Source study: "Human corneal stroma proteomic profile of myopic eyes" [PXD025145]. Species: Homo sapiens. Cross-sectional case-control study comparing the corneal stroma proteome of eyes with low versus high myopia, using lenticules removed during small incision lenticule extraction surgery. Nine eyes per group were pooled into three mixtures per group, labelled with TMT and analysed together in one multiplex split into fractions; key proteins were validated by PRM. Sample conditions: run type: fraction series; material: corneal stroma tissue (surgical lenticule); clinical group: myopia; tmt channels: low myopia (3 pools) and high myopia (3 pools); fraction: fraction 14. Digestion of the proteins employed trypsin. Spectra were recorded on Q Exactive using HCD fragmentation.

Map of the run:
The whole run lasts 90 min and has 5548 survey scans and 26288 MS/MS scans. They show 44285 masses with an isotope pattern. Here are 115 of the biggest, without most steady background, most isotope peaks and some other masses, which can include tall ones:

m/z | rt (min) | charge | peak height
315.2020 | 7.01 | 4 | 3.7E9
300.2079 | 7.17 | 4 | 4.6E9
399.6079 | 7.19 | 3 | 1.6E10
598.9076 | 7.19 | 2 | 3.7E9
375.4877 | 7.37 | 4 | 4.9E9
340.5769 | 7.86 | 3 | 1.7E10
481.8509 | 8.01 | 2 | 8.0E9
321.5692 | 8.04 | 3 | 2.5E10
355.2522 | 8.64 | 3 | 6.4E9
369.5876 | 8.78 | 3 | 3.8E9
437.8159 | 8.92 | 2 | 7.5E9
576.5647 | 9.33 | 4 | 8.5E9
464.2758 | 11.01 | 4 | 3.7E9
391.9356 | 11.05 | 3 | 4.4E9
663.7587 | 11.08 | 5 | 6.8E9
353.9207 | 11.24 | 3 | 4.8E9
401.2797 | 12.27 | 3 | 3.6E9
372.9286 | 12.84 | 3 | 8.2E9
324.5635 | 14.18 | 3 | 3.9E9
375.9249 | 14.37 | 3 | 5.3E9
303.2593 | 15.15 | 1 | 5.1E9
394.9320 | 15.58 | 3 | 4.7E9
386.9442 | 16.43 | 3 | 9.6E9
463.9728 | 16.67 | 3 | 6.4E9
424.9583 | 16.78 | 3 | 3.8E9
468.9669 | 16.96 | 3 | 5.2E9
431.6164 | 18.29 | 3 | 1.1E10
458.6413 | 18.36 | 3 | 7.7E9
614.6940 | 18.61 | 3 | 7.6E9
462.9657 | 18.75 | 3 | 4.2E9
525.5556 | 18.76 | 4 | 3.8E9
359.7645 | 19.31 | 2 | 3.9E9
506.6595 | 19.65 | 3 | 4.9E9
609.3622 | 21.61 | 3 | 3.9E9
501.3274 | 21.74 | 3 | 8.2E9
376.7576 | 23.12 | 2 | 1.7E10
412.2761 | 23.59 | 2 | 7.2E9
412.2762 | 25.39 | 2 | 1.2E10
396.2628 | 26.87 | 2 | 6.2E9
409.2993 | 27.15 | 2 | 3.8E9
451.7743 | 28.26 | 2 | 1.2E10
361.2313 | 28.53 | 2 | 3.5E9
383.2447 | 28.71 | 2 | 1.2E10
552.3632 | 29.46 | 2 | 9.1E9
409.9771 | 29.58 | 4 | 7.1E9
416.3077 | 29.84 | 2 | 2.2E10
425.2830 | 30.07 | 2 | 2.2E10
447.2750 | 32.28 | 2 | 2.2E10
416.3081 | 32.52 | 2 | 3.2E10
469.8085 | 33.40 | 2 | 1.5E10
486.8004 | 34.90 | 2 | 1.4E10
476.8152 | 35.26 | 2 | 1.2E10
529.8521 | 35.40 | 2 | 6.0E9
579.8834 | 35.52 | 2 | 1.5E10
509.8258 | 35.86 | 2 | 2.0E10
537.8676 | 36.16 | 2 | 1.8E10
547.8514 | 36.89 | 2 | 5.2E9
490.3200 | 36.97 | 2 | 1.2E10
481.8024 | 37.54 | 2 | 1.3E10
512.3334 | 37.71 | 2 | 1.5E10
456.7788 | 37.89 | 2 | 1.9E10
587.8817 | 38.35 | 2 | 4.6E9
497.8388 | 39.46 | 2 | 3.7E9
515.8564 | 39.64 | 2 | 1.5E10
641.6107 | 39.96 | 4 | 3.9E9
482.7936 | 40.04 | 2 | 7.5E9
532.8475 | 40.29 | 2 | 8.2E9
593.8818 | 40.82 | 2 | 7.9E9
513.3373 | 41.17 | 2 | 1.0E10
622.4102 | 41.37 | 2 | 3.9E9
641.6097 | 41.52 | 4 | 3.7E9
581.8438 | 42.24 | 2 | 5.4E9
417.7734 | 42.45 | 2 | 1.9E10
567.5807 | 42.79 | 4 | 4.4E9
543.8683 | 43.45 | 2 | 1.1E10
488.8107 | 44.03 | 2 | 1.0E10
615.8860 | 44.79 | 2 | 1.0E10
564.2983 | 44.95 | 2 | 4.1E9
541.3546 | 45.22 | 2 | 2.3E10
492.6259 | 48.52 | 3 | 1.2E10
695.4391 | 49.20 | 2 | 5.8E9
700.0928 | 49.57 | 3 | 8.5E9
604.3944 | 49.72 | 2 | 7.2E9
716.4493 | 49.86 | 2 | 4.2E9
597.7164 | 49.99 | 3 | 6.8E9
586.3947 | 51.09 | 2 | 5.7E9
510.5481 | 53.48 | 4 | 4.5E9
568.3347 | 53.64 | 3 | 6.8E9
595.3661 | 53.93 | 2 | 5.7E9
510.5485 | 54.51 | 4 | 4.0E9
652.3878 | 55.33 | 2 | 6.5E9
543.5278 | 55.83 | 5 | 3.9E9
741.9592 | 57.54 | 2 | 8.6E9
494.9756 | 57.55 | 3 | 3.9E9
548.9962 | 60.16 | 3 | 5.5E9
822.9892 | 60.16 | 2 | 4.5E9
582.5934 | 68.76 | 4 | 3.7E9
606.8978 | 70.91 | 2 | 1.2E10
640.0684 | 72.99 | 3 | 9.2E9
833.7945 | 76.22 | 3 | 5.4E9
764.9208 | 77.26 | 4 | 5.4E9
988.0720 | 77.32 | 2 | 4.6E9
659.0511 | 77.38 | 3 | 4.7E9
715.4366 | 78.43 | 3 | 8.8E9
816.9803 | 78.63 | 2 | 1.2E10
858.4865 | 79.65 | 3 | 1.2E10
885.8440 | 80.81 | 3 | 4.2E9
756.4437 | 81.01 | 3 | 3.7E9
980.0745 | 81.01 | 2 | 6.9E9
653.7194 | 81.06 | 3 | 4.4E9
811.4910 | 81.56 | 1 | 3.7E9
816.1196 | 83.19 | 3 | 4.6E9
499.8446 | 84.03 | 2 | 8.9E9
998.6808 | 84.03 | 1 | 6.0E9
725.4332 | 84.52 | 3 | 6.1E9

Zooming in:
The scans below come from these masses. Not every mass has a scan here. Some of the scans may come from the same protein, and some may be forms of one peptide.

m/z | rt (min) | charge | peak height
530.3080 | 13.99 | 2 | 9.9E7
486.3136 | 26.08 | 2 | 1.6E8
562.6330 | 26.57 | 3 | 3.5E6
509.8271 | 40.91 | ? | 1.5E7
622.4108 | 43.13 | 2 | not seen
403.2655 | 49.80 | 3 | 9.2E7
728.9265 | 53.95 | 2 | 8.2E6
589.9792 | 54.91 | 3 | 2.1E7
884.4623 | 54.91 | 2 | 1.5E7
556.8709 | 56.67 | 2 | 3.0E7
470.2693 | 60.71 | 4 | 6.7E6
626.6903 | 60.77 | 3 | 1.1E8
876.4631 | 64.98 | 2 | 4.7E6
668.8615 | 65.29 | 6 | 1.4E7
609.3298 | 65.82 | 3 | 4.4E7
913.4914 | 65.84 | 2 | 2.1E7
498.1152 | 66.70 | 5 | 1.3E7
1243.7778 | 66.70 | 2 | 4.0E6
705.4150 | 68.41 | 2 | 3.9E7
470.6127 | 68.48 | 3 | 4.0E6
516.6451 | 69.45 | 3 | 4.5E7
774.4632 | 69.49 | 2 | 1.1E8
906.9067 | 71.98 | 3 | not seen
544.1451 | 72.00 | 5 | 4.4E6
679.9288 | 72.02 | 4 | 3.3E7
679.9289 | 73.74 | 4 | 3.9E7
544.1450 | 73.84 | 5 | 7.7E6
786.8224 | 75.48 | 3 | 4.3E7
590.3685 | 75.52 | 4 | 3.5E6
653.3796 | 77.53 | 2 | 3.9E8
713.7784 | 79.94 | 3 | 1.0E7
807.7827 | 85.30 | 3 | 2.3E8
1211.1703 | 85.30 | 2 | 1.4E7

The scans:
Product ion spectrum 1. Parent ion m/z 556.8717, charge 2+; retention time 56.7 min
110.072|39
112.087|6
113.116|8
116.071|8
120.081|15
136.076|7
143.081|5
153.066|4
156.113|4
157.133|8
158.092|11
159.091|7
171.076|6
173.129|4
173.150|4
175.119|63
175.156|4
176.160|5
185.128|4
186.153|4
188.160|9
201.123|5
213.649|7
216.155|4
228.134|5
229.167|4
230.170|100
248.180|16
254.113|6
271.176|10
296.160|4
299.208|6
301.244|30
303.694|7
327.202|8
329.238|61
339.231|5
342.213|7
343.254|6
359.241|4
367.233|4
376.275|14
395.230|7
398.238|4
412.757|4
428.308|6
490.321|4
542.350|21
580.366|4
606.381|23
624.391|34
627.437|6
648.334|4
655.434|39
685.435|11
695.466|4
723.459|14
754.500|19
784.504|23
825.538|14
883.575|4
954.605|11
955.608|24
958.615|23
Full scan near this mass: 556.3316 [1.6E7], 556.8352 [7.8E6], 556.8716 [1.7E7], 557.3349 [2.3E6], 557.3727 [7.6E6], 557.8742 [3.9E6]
Fragment assignments: [(175.119, "y1"), (359.241, "y3"), (685.435, "y7"), (784.504, "y8"), (329.238, "b1"), (428.308, "b2"), (542.350, "b4"), (655.434, "b5"), (754.500, "b6"), (825.538, "b7"), (158.092, "y1-NH3"), (271.176, "y2-NH3"), (342.213, "y3-NH3"), (301.244, "a1"), (627.437, "a5"), (228.134, "GGL internal"), (327.202, "VGGL internal"), (112.087, "R-NH3 immonium"), (230.170, "intact tag")]
Sequence: [TMT6plex]-VVGGLVALR
Match confidence: 99%
From: Coagulation factor XII (F12, P00748)

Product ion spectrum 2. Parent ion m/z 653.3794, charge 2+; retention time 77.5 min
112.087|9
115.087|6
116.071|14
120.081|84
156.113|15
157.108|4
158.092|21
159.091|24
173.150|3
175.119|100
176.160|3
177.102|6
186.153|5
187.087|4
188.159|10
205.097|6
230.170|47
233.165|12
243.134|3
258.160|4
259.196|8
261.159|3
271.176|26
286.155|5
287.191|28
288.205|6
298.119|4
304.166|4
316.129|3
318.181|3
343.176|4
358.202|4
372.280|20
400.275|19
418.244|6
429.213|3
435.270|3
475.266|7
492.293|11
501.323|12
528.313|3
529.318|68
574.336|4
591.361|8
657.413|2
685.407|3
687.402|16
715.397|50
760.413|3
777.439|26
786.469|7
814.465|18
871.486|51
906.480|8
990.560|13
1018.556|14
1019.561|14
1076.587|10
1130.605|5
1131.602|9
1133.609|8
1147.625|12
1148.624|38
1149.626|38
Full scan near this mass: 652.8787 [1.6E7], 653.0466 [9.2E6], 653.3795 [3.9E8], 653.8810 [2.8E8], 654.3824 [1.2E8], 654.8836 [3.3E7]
Fragment assignments: [(175.119, "y1"), (288.205, "y2"), (435.270, "y3"), (492.293, "y4"), (591.361, "y5"), (777.439, "y6"), (906.480, "y7"), (1019.561, "y8"), (287.191, "b1"), (400.275, "b2"), (529.318, "b3"), (715.397, "b4"), (814.465, "b5"), (871.486, "b6"), (1018.556, "b7"), (157.108, "y1-H2O"), (158.092, "y1-NH3"), (271.176, "y2-NH3"), (418.244, "y3-NH3"), (475.266, "y4-NH3"), (574.336, "y5-NH3"), (760.413, "y6-NH3"), (259.196, "a1"), (372.280, "a2"), (501.323, "a3"), (687.402, "a4"), (786.469, "a5"), (990.560, "a7"), (177.102, "GF-CO internal"), (205.097, "GF internal"), (233.165, "FI-CO internal"), (243.134, "LE internal"), (258.160, "WV-CO internal"), (261.159, "FI internal"), (286.155, "WV internal"), (298.119, "EW-H2O internal"), (304.166, "VGF internal"), (316.129, "EW internal"), (318.181, "GFI internal"), (343.176, "WVG internal"), (429.213, "LEW internal"), (112.087, "R-NH3 immonium"), (120.081, "F immonium"), (159.091, "W immonium"), (230.170, "intact tag")]
Sequence: [TMT6plex]-GLEWVGFIR
Match confidence: 99%
From: Immunoglobulin heavy variable 3-49 (IGHV3-49, A0A0A0MS15)

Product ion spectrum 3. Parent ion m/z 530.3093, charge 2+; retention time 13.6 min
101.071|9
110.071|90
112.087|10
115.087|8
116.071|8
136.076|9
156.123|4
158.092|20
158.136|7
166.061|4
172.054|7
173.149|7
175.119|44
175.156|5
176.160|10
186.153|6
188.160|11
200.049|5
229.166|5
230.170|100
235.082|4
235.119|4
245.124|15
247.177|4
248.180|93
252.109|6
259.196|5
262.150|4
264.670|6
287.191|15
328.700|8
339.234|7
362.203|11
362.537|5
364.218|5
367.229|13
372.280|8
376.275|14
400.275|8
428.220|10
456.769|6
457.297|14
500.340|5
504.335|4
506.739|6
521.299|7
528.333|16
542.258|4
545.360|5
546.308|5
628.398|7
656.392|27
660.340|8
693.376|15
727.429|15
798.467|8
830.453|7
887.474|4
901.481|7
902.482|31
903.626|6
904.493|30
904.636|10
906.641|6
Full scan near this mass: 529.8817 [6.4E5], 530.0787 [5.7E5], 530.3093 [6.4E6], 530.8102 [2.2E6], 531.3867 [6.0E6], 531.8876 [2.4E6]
Fragment assignments: [(175.119, "y1"), (262.150, "y2"), (660.340, "y7"), (287.191, "b1"), (400.275, "b2"), (457.297, "b3"), (528.333, "b4"), (656.392, "b5"), (727.429, "b6"), (798.467, "b7"), (158.092, "y1-NH3"), (245.124, "y2-NH3"), (259.196, "a1"), (372.280, "a2"), (500.340, "a4"), (628.398, "a5"), (521.299, "parent-H2O^2+"), (101.071, "Q immonium"), (112.087, "R-NH3 immonium"), (230.170, "intact tag")]
Sequence: [TMT6plex]-GLGAQAASR
Match confidence: 99%
From: Collagen alpha-3(VI) chain (COL6A3, P12111)

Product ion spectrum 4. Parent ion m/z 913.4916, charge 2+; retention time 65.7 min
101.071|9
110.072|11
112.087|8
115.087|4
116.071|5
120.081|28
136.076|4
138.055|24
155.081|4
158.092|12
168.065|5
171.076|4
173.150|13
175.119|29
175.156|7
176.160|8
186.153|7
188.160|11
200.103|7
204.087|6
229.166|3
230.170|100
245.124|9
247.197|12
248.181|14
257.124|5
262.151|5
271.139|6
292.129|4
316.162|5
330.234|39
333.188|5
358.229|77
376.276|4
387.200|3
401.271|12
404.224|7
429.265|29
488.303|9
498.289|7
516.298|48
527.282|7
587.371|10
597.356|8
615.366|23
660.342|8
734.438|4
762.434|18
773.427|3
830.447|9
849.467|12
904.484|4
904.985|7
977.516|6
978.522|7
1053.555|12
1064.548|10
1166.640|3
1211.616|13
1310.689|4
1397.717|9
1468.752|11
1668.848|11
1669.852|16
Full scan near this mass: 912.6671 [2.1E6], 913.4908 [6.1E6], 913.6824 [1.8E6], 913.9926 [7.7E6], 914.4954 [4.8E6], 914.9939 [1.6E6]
Compared with scan 3, this peptide measures about 766.36 Da heavier. Shared peaks include that scan's y1, y2 and y7. Moved by the same mass: that scan's b1 to 1053.555 (b8 here), b2 to 1166.640 (b9 here).
Fragment assignments: [(175.119, "y1"), (262.151, "y2"), (333.188, "y3"), (404.224, "y4"), (660.342, "y7"), (773.427, "y8"), (830.447, "y9"), (977.516, "y10"), (1064.548, "y11"), (1211.616, "y12"), (1310.689, "y13"), (1397.717, "y14"), (1468.752, "y15"), (358.229, "b1"), (429.265, "b2"), (516.298, "b3"), (615.366, "b4"), (762.434, "b5"), (849.467, "b6"), (1053.555, "b8"), (1166.640, "b9"), (158.092, "y1-NH3"), (245.124, "y2-NH3"), (316.162, "y3-NH3"), (387.200, "y4-NH3"), (498.289, "b3-H2O"), (597.356, "b4-H2O"), (978.522, "b7-H2O"), (330.234, "a1"), (401.271, "a2"), (488.303, "a3"), (587.371, "a4"), (734.438, "a5"), (904.484, "parent-H2O^2+"), (904.985, "parent-NH3^2+"), (200.103, "AQ internal"), (257.124, "GAQ internal"), (271.139, "AQA internal"), (292.129, "SFG internal"), (101.071, "Q immonium"), (112.087, "R-NH3 immonium"), (120.081, "F immonium"), (230.170, "intact tag")]
Sequence: [TMT6plex]-QASVFSFGLGAQAASR
Match confidence: 99%
From: Collagen alpha-3(VI) chain (COL6A3, P12111)

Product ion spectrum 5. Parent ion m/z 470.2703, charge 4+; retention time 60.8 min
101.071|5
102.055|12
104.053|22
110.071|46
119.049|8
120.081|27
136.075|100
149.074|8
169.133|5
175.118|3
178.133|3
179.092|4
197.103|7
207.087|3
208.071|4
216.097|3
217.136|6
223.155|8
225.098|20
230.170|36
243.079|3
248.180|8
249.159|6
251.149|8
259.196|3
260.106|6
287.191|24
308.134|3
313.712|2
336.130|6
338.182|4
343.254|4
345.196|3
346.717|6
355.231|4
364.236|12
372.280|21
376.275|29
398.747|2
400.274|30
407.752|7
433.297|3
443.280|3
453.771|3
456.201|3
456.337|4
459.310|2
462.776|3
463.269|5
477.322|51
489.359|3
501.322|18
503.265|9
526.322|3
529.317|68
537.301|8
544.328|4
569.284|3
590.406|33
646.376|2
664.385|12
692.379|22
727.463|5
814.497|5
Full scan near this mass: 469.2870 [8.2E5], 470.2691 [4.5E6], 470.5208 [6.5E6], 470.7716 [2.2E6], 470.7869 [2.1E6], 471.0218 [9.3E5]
Fragment assignments: [(376.275, "y1"), (477.322, "y2"), (590.406, "y3"), (727.463, "y4"), (364.236, "y4^2+"), (814.497, "y5"), (407.752, "y5^2+"), (537.301, "y7^2+"), (287.191, "b1"), (400.274, "b2"), (529.317, "b3"), (692.379, "b4"), (459.310, "y2-H2O"), (355.231, "y4-H2O^2+"), (398.747, "y5-H2O^2+"), (462.776, "y6-H2O^2+"), (463.269, "y6-NH3^2+"), (259.196, "a1"), (372.280, "a2"), (501.322, "a3"), (664.385, "a4"), (197.103, "SH-CO internal"), (207.087, "SH-H2O internal"), (216.097, "QS internal"), (223.155, "HL-CO internal"), (225.098, "SH internal"), (251.149, "HL internal"), (260.106, "MQ internal"), (338.182, "SHL internal"), (101.071, "Q immonium"), (102.055, "E immonium"), (104.053, "M immonium"), (110.071, "H immonium"), (136.075, "Y immonium"), (230.170, "intact tag")]
Sequence: [TMT6plex]-GLEYIMQSHLTK[TMT6plex]
Match confidence: 99%
From: Collagen alpha-3(VI) chain (COL6A3, P12111)

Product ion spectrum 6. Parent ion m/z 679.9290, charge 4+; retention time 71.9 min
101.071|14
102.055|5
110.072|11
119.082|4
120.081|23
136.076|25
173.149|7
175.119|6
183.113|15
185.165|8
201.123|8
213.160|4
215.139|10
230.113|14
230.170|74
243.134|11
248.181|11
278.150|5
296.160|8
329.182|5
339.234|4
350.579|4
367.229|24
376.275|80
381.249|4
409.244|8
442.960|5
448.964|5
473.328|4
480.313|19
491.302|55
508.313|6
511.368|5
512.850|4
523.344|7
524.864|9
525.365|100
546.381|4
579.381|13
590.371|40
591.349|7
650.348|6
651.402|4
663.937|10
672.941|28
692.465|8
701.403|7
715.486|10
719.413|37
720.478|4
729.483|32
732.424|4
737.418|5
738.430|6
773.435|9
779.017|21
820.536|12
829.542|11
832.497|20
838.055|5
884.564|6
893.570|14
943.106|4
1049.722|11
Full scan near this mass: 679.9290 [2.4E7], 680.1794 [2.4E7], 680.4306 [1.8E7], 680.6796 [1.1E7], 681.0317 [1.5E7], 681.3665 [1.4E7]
Fragment assignments: [(376.275, "y1"), (491.302, "y2"), (590.371, "y3"), (719.413, "y4"), (832.497, "y5"), (367.229, "b1"), (480.313, "b2"), (579.381, "b3"), (692.465, "b4"), (1049.722, "b5"), (525.365, "b5^2+"), (350.579, "b5^3+"), (672.941, "b8^2+"), (448.964, "b8^3+"), (729.483, "b9^2+"), (779.017, "b10^2+"), (829.542, "b11^2+"), (893.570, "b12^2+"), (943.106, "b13^2+"), (701.403, "y4-H2O"), (663.937, "b8-H2O^2+"), (720.478, "b9-H2O^2+"), (820.536, "b11-H2O^2+"), (884.564, "b12-H2O^2+"), (339.234, "a1"), (183.113, "VT-H2O internal"), (185.165, "IV-CO internal"), (201.123, "VT internal"), (213.160, "IV internal"), (215.139, "TI internal"), (230.113, "TQ internal"), (243.134, "IE internal"), (278.150, "PPT-H2O internal"), (296.160, "PPT internal"), (329.182, "VTQ internal"), (409.244, "PPTI internal"), (508.313, "PPTIV internal"), (101.071, "Q immonium"), (102.055, "E immonium"), (110.072, "H immonium"), (230.170, "intact tag")]
Sequence: [TMT6plex]-HIVLK[TMT6plex]PPTIVTQVIEVN[Deamidated]K[TMT6plex]
Match confidence: 99%
From: Collagen alpha-3(VI) chain (COL6A3, P12111)

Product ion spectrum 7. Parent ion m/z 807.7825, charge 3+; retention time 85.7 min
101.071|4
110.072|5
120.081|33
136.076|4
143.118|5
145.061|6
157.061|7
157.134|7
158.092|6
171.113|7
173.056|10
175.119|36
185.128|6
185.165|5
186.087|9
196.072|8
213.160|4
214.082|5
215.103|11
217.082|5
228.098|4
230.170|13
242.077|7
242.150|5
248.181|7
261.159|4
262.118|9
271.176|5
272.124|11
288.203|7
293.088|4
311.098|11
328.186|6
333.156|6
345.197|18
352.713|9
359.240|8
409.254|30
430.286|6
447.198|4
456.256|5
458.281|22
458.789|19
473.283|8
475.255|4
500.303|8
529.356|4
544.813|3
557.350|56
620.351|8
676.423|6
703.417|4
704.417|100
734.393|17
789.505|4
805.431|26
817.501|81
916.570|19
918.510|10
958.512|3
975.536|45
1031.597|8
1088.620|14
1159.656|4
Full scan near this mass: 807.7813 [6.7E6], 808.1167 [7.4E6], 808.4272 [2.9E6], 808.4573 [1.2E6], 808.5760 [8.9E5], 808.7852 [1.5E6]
Fragment assignments: [(175.119, "y1"), (288.203, "y2"), (359.240, "y3"), (473.283, "y4"), (620.351, "y5"), (734.393, "y6"), (805.431, "y7"), (918.510, "y8"), (975.536, "y9"), (544.813, "y10^2+"), (1159.656, "y11"), (345.197, "b1"), (458.281, "b2"), (557.350, "b3"), (704.417, "b4"), (817.501, "b5"), (916.570, "b6"), (1031.597, "b7"), (1088.620, "b8"), (158.092, "y1-NH3"), (271.176, "y2-NH3"), (456.256, "y4-NH3"), (958.512, "y9-NH3"), (430.286, "a2"), (529.356, "a3"), (676.423, "a4"), (789.505, "a5"), (143.118, "LG-CO internal"), (145.061, "GS internal"), (157.134, "AL-CO internal"), (171.113, "LG internal"), (173.056, "DG internal"), (185.128, "AL internal"), (185.165, "IV-CO internal"), (186.087, "AN internal"), (213.160, "IV internal"), (215.103, "VD internal"), (242.150, "ALG internal"), (261.159, "FL internal"), (262.118, "NF internal"), (272.124, "VDG internal"), (328.186, "LVD internal"), (333.156, "ANF internal"), (447.198, "ANFN internal"), (475.255, "FLVD internal"), (120.081, "F immonium"), (230.170, "intact tag")]
Sequence: [TMT6plex]-DIVFLVDGSSALGLANFNAIR
Match confidence: 99%
From: Collagen alpha-3(VI) chain (COL6A3, P12111)

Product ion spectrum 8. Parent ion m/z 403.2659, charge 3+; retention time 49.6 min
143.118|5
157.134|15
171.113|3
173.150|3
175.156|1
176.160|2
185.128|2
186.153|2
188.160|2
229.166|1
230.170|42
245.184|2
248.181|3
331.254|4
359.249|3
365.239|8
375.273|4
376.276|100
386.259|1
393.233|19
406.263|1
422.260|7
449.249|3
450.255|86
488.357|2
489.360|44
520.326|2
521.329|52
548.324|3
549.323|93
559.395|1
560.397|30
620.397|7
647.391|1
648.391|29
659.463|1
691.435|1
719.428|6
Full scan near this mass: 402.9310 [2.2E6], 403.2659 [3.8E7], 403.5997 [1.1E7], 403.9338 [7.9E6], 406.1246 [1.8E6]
Fragment assignments: [(376.276, "y1"), (489.360, "y2"), (245.184, "y2^2+"), (560.397, "y3"), (659.463, "y4"), (393.233, "b1"), (450.255, "b2"), (549.323, "b3"), (648.391, "b4"), (719.428, "b5"), (359.249, "y1-NH3"), (365.239, "a1"), (422.260, "a2"), (521.329, "a3"), (620.397, "a4"), (691.435, "a5"), (143.118, "VA-CO internal"), (157.134, "AL-CO internal"), (171.113, "VA internal"), (185.128, "AL internal"), (230.170, "intact tag")]
Sequence: [TMT6plex]-YGVVALK[TMT6plex]
Match confidence: 99%
From: Collagen alpha-3(VI) chain (COL6A3, P12111)

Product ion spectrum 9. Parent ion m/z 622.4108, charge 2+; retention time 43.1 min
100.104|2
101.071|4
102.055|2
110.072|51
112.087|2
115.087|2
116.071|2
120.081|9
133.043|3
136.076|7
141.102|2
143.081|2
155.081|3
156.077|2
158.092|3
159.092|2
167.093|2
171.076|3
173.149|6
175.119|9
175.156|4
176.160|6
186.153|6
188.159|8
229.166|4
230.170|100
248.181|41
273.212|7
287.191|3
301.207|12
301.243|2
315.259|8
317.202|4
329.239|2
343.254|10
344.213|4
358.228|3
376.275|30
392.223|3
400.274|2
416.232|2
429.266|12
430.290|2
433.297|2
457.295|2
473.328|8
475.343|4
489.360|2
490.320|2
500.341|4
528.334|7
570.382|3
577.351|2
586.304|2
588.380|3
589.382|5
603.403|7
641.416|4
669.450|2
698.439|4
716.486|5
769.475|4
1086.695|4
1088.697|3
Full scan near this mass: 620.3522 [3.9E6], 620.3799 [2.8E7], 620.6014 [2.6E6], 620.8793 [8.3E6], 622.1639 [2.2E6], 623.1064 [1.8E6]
Fragment assignments: [(376.275, "y1"), (475.343, "y2"), (603.403, "y4"), (716.486, "y5"), (301.207, "b1"), (429.266, "b2"), (528.334, "b3"), (641.416, "b4"), (698.439, "b5"), (769.475, "b6"), (273.212, "a1"), (500.341, "a3"), (101.071, "Q immonium"), (230.170, "intact tag")]
Sequence: [TMT6plex]-AQVLGAVK[TMT6plex]
Match confidence: 99%
From: Collagen alpha-3(VI) chain (COL6A3, P12111)

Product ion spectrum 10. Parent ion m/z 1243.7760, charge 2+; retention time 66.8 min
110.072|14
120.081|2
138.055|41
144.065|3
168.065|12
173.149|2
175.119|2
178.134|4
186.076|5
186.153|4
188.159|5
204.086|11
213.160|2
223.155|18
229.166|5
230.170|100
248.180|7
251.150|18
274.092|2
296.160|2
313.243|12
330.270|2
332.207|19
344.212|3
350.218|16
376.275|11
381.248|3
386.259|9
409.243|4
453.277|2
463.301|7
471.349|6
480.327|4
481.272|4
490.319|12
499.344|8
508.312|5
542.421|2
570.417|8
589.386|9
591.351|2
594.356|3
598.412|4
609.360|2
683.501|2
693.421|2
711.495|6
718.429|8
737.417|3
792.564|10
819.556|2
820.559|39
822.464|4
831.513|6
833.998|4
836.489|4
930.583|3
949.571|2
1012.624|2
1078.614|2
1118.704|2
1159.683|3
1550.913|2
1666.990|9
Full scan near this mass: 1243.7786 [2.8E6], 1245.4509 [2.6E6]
Fragment assignments: [(376.275, "y1"), (490.319, "y2"), (589.386, "y3"), (718.429, "y4"), (831.513, "y5"), (930.583, "y6"), (1159.683, "y8"), (1666.990, "y13"), (833.998, "y13^2+"), (1012.624, "y14^2+"), (1118.704, "y16^2+"), (251.150, "b2"), (350.218, "b3"), (463.301, "b4"), (820.559, "b5"), (332.207, "b3-H2O"), (223.155, "a2"), (792.564, "a5"), (296.160, "PPT internal"), (409.243, "PPTI internal"), (508.312, "PPTIV internal"), (570.417, "VLK[TMT6plex] internal"), (609.360, "PPTIVT internal"), (683.501, "IVLK[TMT6plex] internal"), (110.072, "H immonium"), (230.170, "intact tag")]
Sequence: HIVLK[TMT6plex]PPTIVTQVIEVNK[TMT6plex]
Match confidence: 99%
From: Collagen alpha-3(VI) chain (COL6A3, P12111)

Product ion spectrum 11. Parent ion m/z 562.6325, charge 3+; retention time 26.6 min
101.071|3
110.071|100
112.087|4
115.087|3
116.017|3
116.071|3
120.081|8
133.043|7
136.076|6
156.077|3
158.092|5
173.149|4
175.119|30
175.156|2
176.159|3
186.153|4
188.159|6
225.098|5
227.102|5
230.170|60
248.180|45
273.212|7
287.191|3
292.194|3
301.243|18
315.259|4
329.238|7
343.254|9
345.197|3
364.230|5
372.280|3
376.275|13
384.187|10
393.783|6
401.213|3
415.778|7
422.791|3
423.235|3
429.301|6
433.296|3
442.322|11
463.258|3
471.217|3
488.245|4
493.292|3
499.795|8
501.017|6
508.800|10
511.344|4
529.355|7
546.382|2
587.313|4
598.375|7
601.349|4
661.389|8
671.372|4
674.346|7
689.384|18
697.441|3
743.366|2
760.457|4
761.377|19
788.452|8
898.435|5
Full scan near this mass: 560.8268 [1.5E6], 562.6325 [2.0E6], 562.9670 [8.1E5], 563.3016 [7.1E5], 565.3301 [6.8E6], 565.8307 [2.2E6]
Fragment assignments: [(175.119, "y1"), (401.213, "y3"), (488.245, "y4"), (587.313, "y5"), (674.346, "y6"), (761.377, "y7"), (898.435, "y8"), (343.254, "b1"), (442.322, "b2"), (529.355, "b3"), (689.384, "b4"), (788.452, "b5"), (463.258, "b6^2+"), (158.092, "y1-NH3"), (384.187, "y3-NH3"), (471.217, "y4-NH3"), (743.366, "y7-H2O"), (511.344, "b3-H2O"), (671.372, "b4-H2O"), (315.259, "a1"), (661.389, "a4"), (760.457, "a5"), (225.098, "HS internal"), (227.102, "PE internal"), (110.071, "H immonium"), (112.087, "R-NH3 immonium"), (133.043, "C(cam) immonium"), (230.170, "intact tag")]
Sequence: [TMT6plex]-LVSC[Carbamidomethyl]VHSSVSPER
Match confidence: 99%
From: Collagen alpha-3(VI) chain (COL6A3, P12111)

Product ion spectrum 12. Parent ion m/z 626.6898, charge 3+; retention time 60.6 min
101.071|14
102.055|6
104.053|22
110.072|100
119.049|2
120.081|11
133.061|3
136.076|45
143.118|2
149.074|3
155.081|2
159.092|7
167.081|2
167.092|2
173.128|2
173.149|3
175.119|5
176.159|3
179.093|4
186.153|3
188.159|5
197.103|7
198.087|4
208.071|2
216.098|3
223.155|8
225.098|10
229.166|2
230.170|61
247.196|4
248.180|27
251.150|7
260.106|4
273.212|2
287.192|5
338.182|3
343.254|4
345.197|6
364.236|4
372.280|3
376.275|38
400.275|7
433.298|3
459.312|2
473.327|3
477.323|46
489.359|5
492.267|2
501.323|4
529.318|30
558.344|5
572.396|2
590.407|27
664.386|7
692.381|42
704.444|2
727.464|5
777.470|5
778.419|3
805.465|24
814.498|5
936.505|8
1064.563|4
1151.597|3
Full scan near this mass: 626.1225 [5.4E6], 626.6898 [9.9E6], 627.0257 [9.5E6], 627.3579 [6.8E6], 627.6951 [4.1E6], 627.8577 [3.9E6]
The same neutral mass as scan 5, at another charge and at about the same time. Shared peaks include that scan's b3, b4, y1, y2, y3, y4, y4^2+ and y5.
Fragment assignments: [(376.275, "y1"), (477.323, "y2"), (590.407, "y3"), (727.464, "y4"), (364.236, "y4^2+"), (814.498, "y5"), (287.192, "b1"), (400.275, "b2"), (529.318, "b3"), (692.381, "b4"), (805.465, "b5"), (936.505, "b6"), (1064.563, "b7"), (1151.597, "b8"), (459.312, "y2-H2O"), (572.396, "y3-H2O"), (372.280, "a2"), (501.323, "a3"), (664.386, "a4"), (777.470, "a5"), (197.103, "SH-CO internal"), (198.087, "QS-H2O internal"), (216.098, "QS internal"), (223.155, "HL-CO internal"), (225.098, "SH internal"), (251.150, "HL internal"), (260.106, "MQ internal"), (338.182, "SHL internal"), (101.071, "Q immonium"), (102.055, "E immonium"), (104.053, "M immonium"), (110.072, "H immonium"), (136.076, "Y immonium"), (230.170, "intact tag")]
Sequence: [TMT6plex]-GLEYIMQSHLTK[TMT6plex]
Match confidence: 99%
From: Collagen alpha-3(VI) chain (COL6A3, P12111)

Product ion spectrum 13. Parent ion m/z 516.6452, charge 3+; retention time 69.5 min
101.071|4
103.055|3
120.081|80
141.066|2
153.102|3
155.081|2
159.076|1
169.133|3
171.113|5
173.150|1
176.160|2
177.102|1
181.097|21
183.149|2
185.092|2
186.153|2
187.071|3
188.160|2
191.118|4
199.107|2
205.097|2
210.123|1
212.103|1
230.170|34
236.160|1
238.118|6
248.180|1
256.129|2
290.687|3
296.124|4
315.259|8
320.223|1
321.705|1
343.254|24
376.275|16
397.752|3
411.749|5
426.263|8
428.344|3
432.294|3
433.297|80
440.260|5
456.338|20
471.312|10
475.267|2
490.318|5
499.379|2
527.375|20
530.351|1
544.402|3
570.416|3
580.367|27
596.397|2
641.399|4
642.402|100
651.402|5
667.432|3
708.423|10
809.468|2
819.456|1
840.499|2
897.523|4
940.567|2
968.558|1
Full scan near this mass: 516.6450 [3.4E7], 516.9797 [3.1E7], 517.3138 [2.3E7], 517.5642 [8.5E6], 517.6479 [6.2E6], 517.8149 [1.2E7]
Fragment assignments: [(376.275, "y1"), (433.297, "y2"), (580.367, "y3"), (290.687, "y3^2+"), (651.402, "y4"), (708.423, "y5"), (809.468, "y6"), (343.254, "b1"), (456.338, "b2"), (527.375, "b3"), (642.402, "b4"), (840.499, "b6"), (897.523, "b7"), (968.558, "b8"), (315.259, "a1"), (428.344, "a2"), (499.379, "a3"), (940.567, "a8"), (141.066, "TG-H2O internal"), (159.076, "TG internal"), (171.113, "PT-CO internal"), (177.102, "FG-CO internal"), (181.097, "PT-H2O internal"), (187.071, "AD internal"), (199.107, "PT internal"), (205.097, "FG internal"), (238.118, "PTG-H2O internal"), (256.129, "PTG internal"), (120.081, "F immonium"), (230.170, "intact tag")]
Sequence: [TMT6plex]-LLADPTGAFGK[TMT6plex]
Match confidence: 99%
From: Peroxiredoxin-5, mitochondrial (PRDX5, P30044)

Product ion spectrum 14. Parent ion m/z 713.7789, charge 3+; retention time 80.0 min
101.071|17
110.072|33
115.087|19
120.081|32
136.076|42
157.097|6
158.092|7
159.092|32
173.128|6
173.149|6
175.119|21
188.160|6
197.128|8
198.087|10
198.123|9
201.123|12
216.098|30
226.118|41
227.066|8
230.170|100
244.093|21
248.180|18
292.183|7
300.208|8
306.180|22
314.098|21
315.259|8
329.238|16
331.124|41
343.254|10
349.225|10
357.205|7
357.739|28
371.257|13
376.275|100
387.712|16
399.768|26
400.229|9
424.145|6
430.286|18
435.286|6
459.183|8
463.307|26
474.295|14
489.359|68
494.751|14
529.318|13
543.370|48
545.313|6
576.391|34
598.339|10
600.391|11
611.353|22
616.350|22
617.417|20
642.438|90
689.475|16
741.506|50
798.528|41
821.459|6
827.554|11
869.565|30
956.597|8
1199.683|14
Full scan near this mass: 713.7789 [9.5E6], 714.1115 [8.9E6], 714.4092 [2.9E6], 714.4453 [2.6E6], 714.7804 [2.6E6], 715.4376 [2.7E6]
Fragment assignments: [(376.275, "y1"), (489.359, "y2"), (617.417, "y3"), (357.739, "y4^2+"), (827.554, "y5"), (329.238, "b1"), (430.286, "b2"), (543.370, "b3"), (642.438, "b4"), (741.506, "b5"), (798.528, "b6"), (869.565, "b7"), (956.597, "b8"), (1199.683, "b10"), (600.391, "y3-NH3"), (349.225, "y4-NH3^2+"), (198.087, "GAS-H2O internal"), (216.098, "GAS internal"), (331.124, "SQD internal"), (101.071, "Q immonium"), (230.170, "intact tag")]
Sequence: [TMT6plex]-VTLVVGASQDIIPQLK[TMT6plex]
Match confidence: 99%
From: Catechol O-methyltransferase (COMT, P21964)

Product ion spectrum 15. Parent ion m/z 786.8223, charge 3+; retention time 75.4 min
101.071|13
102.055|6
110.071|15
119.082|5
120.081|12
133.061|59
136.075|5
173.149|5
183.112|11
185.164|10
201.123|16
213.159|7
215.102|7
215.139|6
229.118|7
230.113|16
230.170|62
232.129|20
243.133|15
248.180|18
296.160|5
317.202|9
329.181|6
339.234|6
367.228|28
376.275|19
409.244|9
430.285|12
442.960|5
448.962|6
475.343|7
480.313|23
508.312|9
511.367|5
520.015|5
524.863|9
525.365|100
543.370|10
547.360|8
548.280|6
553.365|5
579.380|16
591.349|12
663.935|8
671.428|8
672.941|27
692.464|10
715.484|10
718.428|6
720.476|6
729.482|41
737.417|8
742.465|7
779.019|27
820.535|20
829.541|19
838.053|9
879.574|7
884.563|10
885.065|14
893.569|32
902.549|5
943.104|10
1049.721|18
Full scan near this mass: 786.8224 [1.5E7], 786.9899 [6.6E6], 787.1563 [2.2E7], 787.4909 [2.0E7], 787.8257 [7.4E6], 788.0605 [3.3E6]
Compared with scan 6, this peptide measures about 358.24 Da lighter. Recurring here: that scan's b5, b5^2+, b8^2+, b9^2+, b10^2+, b11^2+, b12^2+ and b13^2+. Shifted by that mass: that scan's y2 to 133.061 (y1 here), y3 to 232.129 (y2 here).
Fragment assignments: [(133.061, "y1"), (232.129, "y2"), (367.228, "b1"), (480.313, "b2"), (579.380, "b3"), (692.464, "b4"), (1049.721, "b5"), (525.365, "b5^2+"), (672.941, "b8^2+"), (729.482, "b9^2+"), (779.019, "b10^2+"), (829.541, "b11^2+"), (893.569, "b12^2+"), (943.104, "b13^2+"), (215.102, "y2-NH3"), (663.935, "b8-H2O^2+"), (720.476, "b9-H2O^2+"), (820.535, "b11-H2O^2+"), (884.563, "b12-H2O^2+"), (339.234, "a1"), (183.112, "VT-H2O internal"), (185.164, "IV-CO internal"), (201.123, "VT internal"), (213.159, "IV internal"), (215.139, "TI internal"), (229.118, "EV internal"), (230.113, "TQ internal"), (243.133, "IE internal"), (296.160, "PPT internal"), (329.181, "VTQ internal"), (409.244, "PPTI internal"), (508.312, "PPTIV internal"), (101.071, "Q immonium"), (102.055, "E immonium"), (110.071, "H immonium"), (230.170, "intact tag"), (885.065, "b12-H2O^2+ M+1")]
Sequence: [TMT6plex]-HIVLK[TMT6plex]PPTIVTQVIEVN
Match confidence: 99%
From: Collagen alpha-3(VI) chain (COL6A3, P12111)

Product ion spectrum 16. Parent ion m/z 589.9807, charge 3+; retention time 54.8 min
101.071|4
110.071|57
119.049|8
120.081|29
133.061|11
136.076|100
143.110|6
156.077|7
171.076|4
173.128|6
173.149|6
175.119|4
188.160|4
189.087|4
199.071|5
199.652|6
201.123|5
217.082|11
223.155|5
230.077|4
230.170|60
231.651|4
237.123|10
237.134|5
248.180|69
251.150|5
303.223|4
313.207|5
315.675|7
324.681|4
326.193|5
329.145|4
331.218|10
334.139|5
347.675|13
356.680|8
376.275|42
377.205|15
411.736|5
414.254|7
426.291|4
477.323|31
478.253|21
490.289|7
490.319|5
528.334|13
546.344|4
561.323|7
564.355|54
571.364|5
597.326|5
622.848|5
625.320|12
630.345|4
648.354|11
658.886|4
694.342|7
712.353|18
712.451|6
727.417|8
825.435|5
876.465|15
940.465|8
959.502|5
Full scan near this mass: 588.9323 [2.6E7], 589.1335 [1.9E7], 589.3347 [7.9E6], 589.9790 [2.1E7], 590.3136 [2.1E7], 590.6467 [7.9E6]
Fragment assignments: [(376.275, "y1"), (477.323, "y2"), (564.355, "y3"), (727.417, "y4"), (331.218, "b1"), (478.253, "b2"), (625.320, "b3"), (712.353, "b4"), (825.435, "b5"), (940.465, "b6"), (546.344, "y3-H2O"), (414.254, "b2-CH4SO"), (561.323, "b3-CH4SO"), (648.354, "b4-CH4SO"), (694.342, "b4-H2O"), (876.465, "b6-CH4SO"), (303.223, "a1"), (597.326, "a3"), (171.076, "ST-H2O internal"), (173.128, "SL-CO internal"), (189.087, "ST internal"), (199.071, "DT-H2O internal"), (201.123, "SL internal"), (217.082, "DT internal"), (120.081, "F immonium"), (136.076, "Y immonium"), (230.170, "intact tag")]
Sequence: [TMT6plex]-TM[Oxidation]FSLDTYSTK[TMT6plex]
Match confidence: 99%
From: Collagen alpha-3(VI) chain (COL6A3, P12111)

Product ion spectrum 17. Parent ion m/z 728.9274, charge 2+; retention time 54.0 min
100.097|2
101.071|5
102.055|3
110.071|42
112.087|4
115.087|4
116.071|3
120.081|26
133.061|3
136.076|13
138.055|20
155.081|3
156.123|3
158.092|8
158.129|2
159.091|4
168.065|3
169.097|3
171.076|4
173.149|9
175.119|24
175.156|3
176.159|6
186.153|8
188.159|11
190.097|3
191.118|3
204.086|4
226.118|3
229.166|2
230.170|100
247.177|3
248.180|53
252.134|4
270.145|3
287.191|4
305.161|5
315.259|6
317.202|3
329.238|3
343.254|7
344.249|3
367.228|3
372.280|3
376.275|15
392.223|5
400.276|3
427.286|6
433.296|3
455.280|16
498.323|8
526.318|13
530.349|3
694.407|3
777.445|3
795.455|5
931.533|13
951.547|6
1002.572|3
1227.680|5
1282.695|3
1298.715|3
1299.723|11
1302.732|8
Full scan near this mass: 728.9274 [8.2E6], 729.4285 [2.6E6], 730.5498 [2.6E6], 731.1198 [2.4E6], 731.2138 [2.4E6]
Fragment assignments: [(175.119, "y1"), (931.533, "y9"), (1002.572, "y10"), (455.280, "b2"), (526.318, "b3"), (694.407, "b5"), (795.455, "b6"), (951.547, "b8"), (158.092, "y1-NH3"), (305.161, "y2-NH3"), (777.445, "b6-H2O"), (427.286, "a2"), (498.323, "a3"), (252.134, "PAT-H2O internal"), (270.145, "PAT internal"), (101.071, "Q immonium"), (112.087, "R-NH3 immonium"), (120.081, "F immonium"), (230.170, "intact tag")]
Sequence: [TMT6plex]-PQAPATVGLAFR
Match confidence: 99%
From: Elongin-B (ELOB, Q15370)

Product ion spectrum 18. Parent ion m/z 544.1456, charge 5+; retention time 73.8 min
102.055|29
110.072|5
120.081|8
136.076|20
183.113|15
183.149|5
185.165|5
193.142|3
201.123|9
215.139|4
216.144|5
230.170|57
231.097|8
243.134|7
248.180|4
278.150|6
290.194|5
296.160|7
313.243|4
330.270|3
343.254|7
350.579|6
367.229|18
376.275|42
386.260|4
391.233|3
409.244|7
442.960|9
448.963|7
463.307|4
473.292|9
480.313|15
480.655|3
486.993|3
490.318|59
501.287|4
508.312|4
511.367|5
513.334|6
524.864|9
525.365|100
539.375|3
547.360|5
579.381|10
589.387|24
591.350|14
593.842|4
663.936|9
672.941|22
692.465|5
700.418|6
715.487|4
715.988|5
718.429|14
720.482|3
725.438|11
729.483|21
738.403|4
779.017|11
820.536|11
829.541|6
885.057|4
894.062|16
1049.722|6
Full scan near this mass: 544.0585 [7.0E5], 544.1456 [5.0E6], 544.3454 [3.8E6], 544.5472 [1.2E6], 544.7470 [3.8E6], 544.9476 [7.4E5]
Same neutral mass as scan 6, at another charge, but 2 min later. A modification may sit on another residue here, which would move the fragments between the two sites. The peaks in common include that scan's b5^2+, b5^3+, b8^2+, b8^3+, b9^2+, b10^2+, b11^2+ and y1.
Fragment assignments: [(376.275, "y1"), (490.318, "y2"), (589.387, "y3"), (718.429, "y4"), (367.229, "b1"), (480.313, "b2"), (579.381, "b3"), (290.194, "b3^2+"), (692.465, "b4"), (1049.722, "b5"), (525.365, "b5^2+"), (350.579, "b5^3+"), (672.941, "b8^2+"), (448.963, "b8^3+"), (729.483, "b9^2+"), (779.017, "b10^2+"), (829.541, "b11^2+"), (894.062, "b12^2+"), (473.292, "y2-NH3"), (700.418, "y4-H2O"), (663.936, "b8-H2O^2+"), (720.482, "b9-H2O^2+"), (820.536, "b11-H2O^2+"), (885.057, "b12-H2O^2+"), (183.113, "VT-H2O internal"), (201.123, "VT internal"), (215.139, "TI internal"), (231.097, "TQ[Deamidated] internal"), (243.134, "IE internal"), (278.150, "PPT-H2O internal"), (296.160, "PPT internal"), (409.244, "PPTI internal"), (508.312, "PPTIV internal"), (102.055, "E immonium"), (110.072, "H immonium"), (230.170, "intact tag")]
Sequence: [TMT6plex]-HIVLK[TMT6plex]PPTIVTQ[Deamidated]VIEVNK[TMT6plex]
Match confidence: 85%
Next best: none of these, 15%
From: Collagen alpha-3(VI) chain (COL6A3, P12111)

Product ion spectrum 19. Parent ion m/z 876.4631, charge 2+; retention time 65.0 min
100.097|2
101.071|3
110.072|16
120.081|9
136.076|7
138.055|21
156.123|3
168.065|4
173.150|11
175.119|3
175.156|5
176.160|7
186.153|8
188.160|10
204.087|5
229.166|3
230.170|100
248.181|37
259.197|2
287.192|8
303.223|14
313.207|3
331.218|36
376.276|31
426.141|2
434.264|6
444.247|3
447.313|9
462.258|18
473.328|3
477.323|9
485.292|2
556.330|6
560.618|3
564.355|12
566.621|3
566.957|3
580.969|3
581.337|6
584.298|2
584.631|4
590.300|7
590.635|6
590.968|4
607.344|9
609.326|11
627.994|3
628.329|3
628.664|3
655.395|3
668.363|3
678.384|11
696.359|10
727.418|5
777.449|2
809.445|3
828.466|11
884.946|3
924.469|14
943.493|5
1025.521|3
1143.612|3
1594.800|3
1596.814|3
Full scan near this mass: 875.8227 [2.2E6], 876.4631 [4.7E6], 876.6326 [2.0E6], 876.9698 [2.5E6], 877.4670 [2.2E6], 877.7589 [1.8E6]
Compared with scan 16, this peptide measures about 16.01 Da lighter. The peaks in common include scan 16's b1, y1, y2, y3 and y4. Shifted by that mass: that scan's b3 to 609.326, b4 to 696.359, b5 to 809.445, b6 to 924.469.
Fragment assignments: [(376.276, "y1"), (477.323, "y2"), (564.355, "y3"), (727.418, "y4"), (828.466, "y5"), (943.493, "y6"), (1143.612, "y8"), (331.218, "b1"), (462.258, "b2"), (609.326, "b3"), (696.359, "b4"), (809.445, "b5"), (924.469, "b6"), (1025.521, "b7"), (444.247, "b2-H2O"), (303.223, "a1"), (434.264, "a2"), (581.337, "a3"), (668.363, "a4"), (120.081, "F immonium"), (136.076, "Y immonium"), (230.170, "intact tag")]
Sequence: [TMT6plex]-TMFSLDTYSTK[TMT6plex]
Match confidence: 90%
From: Collagen alpha-3(VI) chain (COL6A3, P12111)

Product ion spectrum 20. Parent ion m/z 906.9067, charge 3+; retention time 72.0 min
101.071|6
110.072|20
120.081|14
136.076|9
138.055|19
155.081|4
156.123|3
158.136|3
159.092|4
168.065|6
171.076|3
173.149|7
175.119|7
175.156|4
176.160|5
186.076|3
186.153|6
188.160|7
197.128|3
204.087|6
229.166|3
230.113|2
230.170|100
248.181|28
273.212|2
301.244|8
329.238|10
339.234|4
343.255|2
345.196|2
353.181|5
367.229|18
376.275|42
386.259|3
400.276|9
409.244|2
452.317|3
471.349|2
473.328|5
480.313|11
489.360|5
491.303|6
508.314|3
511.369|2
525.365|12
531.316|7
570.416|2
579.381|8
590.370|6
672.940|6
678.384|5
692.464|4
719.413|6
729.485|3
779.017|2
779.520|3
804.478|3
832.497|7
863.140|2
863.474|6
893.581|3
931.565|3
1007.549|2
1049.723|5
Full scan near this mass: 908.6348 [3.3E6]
Fragment assignments: [(376.275, "y1"), (491.303, "y2"), (590.370, "y3"), (719.413, "y4"), (832.497, "y5"), (931.565, "y6"), (367.229, "b1"), (480.313, "b2"), (579.381, "b3"), (692.464, "b4"), (1049.723, "b5"), (525.365, "b5^2+"), (672.940, "b8^2+"), (729.485, "b9^2+"), (779.017, "b10^2+"), (339.234, "a1"), (452.317, "a2"), (409.244, "PPTI internal"), (508.314, "PPTIV internal"), (570.416, "VLK[TMT6plex] internal"), (101.071, "Q immonium"), (110.072, "H immonium"), (230.170, "intact tag"), (779.520, "b10^2+ M+1")]
Sequence: [TMT6plex]-HIVLK[TMT6plex]PPTIVTQVIEVN[Deamidated]K[TMT6plex] selected as M+2
Match confidence: 90%
From: Collagen alpha-3(VI) chain (COL6A3, P12111)

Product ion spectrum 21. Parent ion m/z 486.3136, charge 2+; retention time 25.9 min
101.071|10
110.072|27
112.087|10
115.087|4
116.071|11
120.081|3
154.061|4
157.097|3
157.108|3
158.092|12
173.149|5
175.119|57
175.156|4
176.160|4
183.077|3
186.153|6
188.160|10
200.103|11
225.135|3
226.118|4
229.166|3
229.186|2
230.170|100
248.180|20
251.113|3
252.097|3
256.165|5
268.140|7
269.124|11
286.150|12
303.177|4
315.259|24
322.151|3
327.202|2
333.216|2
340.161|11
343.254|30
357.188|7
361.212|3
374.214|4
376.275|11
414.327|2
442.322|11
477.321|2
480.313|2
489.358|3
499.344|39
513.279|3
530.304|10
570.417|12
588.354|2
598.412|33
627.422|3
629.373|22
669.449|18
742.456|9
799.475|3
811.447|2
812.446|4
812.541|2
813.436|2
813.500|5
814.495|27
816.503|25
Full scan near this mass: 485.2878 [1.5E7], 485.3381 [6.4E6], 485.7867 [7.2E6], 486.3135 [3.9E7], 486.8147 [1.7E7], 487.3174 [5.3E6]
Fragment assignments: [(175.119, "y1"), (303.177, "y2"), (374.214, "y3"), (530.304, "y5"), (629.373, "y6"), (343.254, "b1"), (442.322, "b2"), (499.344, "b3"), (598.412, "b4"), (669.449, "b5"), (157.108, "y1-H2O"), (158.092, "y1-NH3"), (286.150, "y2-NH3"), (357.188, "y3-NH3"), (513.279, "y5-NH3"), (315.259, "a1"), (414.327, "a2"), (570.417, "a4"), (157.097, "VG internal"), (200.103, "AQ internal"), (256.165, "VGV internal"), (327.202, "VGVA internal"), (101.071, "Q immonium"), (112.087, "R-NH3 immonium"), (230.170, "intact tag")]
Sequence: [TMT6plex]-IVGVAQR
Match confidence: 99%
From: Collagen alpha-3(VI) chain (COL6A3, P12111)

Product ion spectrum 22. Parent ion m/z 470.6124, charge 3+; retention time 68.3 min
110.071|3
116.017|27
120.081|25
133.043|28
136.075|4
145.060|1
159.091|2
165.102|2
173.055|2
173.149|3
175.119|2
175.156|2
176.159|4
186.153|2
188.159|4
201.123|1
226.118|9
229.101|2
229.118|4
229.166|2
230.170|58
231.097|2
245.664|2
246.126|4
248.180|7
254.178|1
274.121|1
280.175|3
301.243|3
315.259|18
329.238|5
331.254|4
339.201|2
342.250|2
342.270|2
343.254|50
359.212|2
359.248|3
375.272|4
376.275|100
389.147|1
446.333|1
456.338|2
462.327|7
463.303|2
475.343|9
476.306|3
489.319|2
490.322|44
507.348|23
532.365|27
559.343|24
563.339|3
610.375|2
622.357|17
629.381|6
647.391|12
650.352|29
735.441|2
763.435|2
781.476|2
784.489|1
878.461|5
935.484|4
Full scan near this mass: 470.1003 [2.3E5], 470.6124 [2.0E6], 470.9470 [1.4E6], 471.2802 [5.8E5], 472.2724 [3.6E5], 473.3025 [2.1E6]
Fragment assignments: [(376.275, "y1"), (475.343, "y2"), (532.365, "y3"), (647.391, "y4"), (343.254, "b1"), (490.322, "b2"), (650.352, "b3"), (763.435, "b4"), (878.461, "b5"), (935.484, "b6"), (359.248, "y1-NH3"), (629.381, "y4-H2O"), (315.259, "a1"), (462.327, "a2"), (622.357, "a3"), (735.441, "a4"), (145.060, "DG-CO internal"), (173.055, "DG internal"), (201.123, "LD-CO internal"), (229.118, "LD internal"), (246.126, "C[Carbamidomethyl]L-CO internal"), (274.121, "C[Carbamidomethyl]L internal"), (389.147, "C[Carbamidomethyl]LD internal"), (120.081, "F immonium"), (133.043, "C(cam) immonium"), (230.170, "intact tag")]
Sequence: [TMT6plex]-IFC[Carbamidomethyl]LDGVK[TMT6plex]
Match confidence: 99%
From: Nicotinamide N-methyltransferase (NNMT, P40261)

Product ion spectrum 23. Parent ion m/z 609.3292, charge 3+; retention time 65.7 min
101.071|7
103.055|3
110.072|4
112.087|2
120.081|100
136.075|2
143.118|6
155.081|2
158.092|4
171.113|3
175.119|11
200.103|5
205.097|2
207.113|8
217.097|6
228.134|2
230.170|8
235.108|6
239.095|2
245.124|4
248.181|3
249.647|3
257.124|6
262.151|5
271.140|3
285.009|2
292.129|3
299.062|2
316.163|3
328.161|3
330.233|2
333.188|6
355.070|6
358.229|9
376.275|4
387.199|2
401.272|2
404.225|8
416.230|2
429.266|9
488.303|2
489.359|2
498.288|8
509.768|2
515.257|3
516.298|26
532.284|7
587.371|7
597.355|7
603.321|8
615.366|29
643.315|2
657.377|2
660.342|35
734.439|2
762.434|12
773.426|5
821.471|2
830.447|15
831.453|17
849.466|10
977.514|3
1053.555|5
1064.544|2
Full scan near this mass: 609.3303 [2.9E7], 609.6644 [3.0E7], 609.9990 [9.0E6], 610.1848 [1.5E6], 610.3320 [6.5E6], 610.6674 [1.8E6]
The same neutral mass as scan 4, at another charge and at about the same time. Recurring here: that scan's y2, y3, y4, y7, y8, y9, y10 and y11.
Fragment assignments: [(175.119, "y1"), (262.151, "y2"), (333.188, "y3"), (404.225, "y4"), (532.284, "y5"), (603.321, "y6"), (660.342, "y7"), (773.426, "y8"), (830.447, "y9"), (977.514, "y10"), (1064.544, "y11"), (358.229, "b1"), (429.266, "b2"), (516.298, "b3"), (615.366, "b4"), (762.434, "b5"), (849.466, "b6"), (1053.555, "b8"), (158.092, "y1-NH3"), (245.124, "y2-NH3"), (316.163, "y3-NH3"), (387.199, "y4-NH3"), (515.257, "y5-NH3"), (643.315, "y7-NH3"), (498.288, "b3-H2O"), (597.355, "b4-H2O"), (831.453, "b6-H2O"), (330.233, "a1"), (401.272, "a2"), (488.303, "a3"), (587.371, "a4"), (734.439, "a5"), (821.471, "a6"), (143.118, "GL-CO internal"), (171.113, "GL internal"), (200.103, "AQ internal"), (205.097, "FG internal"), (207.113, "FS-CO internal"), (217.097, "FS-H2O internal"), (228.134, "GLG internal"), (235.108, "FS internal"), (257.124, "GAQ internal"), (271.140, "AQA internal"), (292.129, "SFG internal"), (328.161, "GAQA internal"), (101.071, "Q immonium"), (112.087, "R-NH3 immonium"), (120.081, "F immonium"), (230.170, "intact tag")]
Sequence: [TMT6plex]-QASVFSFGLGAQAASR
Match confidence: 99%
From: Collagen alpha-3(VI) chain (COL6A3, P12111)

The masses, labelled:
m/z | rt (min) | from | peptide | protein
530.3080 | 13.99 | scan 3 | [TMT6plex]-GLGAQAASR | COL6A3
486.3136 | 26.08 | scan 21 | [TMT6plex]-IVGVAQR | COL6A3
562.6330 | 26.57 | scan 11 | [TMT6plex]-LVSC[Carbamidomethyl]VHSSVSPER | COL6A3
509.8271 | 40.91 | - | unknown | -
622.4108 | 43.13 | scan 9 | [TMT6plex]-AQVLGAVK[TMT6plex] | COL6A3
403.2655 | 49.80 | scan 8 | [TMT6plex]-YGVVALK[TMT6plex] | COL6A3
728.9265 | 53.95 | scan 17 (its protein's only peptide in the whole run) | [TMT6plex]-PQAPATVGLAFR | ELOB (rests on one peptide)
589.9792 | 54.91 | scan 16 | [TMT6plex]-TM[Oxidation]FSLDTYSTK[TMT6plex] | COL6A3
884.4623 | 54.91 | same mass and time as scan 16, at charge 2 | [TMT6plex]-TM[Oxidation]FSLDTYSTK[TMT6plex] | COL6A3
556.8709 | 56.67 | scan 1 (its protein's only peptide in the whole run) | [TMT6plex]-VVGGLVALR | F12 (rests on one peptide)
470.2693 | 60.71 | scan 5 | [TMT6plex]-GLEYIMQSHLTK[TMT6plex] | COL6A3
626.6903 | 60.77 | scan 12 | [TMT6plex]-GLEYIMQSHLTK[TMT6plex] | COL6A3
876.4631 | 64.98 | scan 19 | [TMT6plex]-TMFSLDTYSTK[TMT6plex] | COL6A3
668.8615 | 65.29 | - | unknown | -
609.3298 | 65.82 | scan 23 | [TMT6plex]-QASVFSFGLGAQAASR | COL6A3
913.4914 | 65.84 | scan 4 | [TMT6plex]-QASVFSFGLGAQAASR | COL6A3
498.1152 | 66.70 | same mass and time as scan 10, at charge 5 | HIVLK[TMT6plex]PPTIVTQVIEVNK[TMT6plex] | COL6A3
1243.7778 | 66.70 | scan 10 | HIVLK[TMT6plex]PPTIVTQVIEVNK[TMT6plex] | COL6A3
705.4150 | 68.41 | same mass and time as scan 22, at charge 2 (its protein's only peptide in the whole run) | [TMT6plex]-IFC[Carbamidomethyl]LDGVK[TMT6plex] | NNMT (rests on one peptide)
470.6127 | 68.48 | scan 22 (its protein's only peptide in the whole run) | [TMT6plex]-IFC[Carbamidomethyl]LDGVK[TMT6plex] | NNMT (rests on one peptide)
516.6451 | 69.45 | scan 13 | [TMT6plex]-LLADPTGAFGK[TMT6plex] | PRDX5
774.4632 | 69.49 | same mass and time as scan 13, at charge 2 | [TMT6plex]-LLADPTGAFGK[TMT6plex] | PRDX5
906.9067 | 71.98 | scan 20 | [TMT6plex]-HIVLK[TMT6plex]PPTIVTQVIEVN[Deamidated]K[TMT6plex] selected as M+2 | COL6A3
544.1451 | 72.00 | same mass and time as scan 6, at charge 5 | [TMT6plex]-HIVLK[TMT6plex]PPTIVTQVIEVN[Deamidated]K[TMT6plex] | COL6A3
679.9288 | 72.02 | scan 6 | [TMT6plex]-HIVLK[TMT6plex]PPTIVTQVIEVN[Deamidated]K[TMT6plex] | COL6A3
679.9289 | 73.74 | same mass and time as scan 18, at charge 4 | [TMT6plex]-HIVLK[TMT6plex]PPTIVTQ[Deamidated]VIEVNK[TMT6plex] | COL6A3
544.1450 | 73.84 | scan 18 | [TMT6plex]-HIVLK[TMT6plex]PPTIVTQ[Deamidated]VIEVNK[TMT6plex] | COL6A3
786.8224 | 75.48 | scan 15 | [TMT6plex]-HIVLK[TMT6plex]PPTIVTQVIEVN | COL6A3
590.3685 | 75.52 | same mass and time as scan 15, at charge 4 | [TMT6plex]-HIVLK[TMT6plex]PPTIVTQVIEVN | COL6A3
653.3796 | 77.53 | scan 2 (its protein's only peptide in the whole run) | [TMT6plex]-GLEWVGFIR | IGHV3-49 (rests on one peptide)
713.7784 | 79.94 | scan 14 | [TMT6plex]-VTLVVGASQDIIPQLK[TMT6plex] | COMT
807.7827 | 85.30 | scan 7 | [TMT6plex]-DIVFLVDGSSALGLANFNAIR | COL6A3
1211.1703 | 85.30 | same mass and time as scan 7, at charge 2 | [TMT6plex]-DIVFLVDGSSALGLANFNAIR | COL6A3

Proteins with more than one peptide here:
- Scans 3, 4, 5, 6, 7, 8, 9, 10, 11, 12, 15, 16, 18, 19, 20, 21 and 23: 11 peptides of Collagen alpha-3(VI) chain (COL6A3, P12111). These scans cover residues 121-132, 213-225, 292-310, 364-386, 419-443 and 445-465 of its 3177 residues.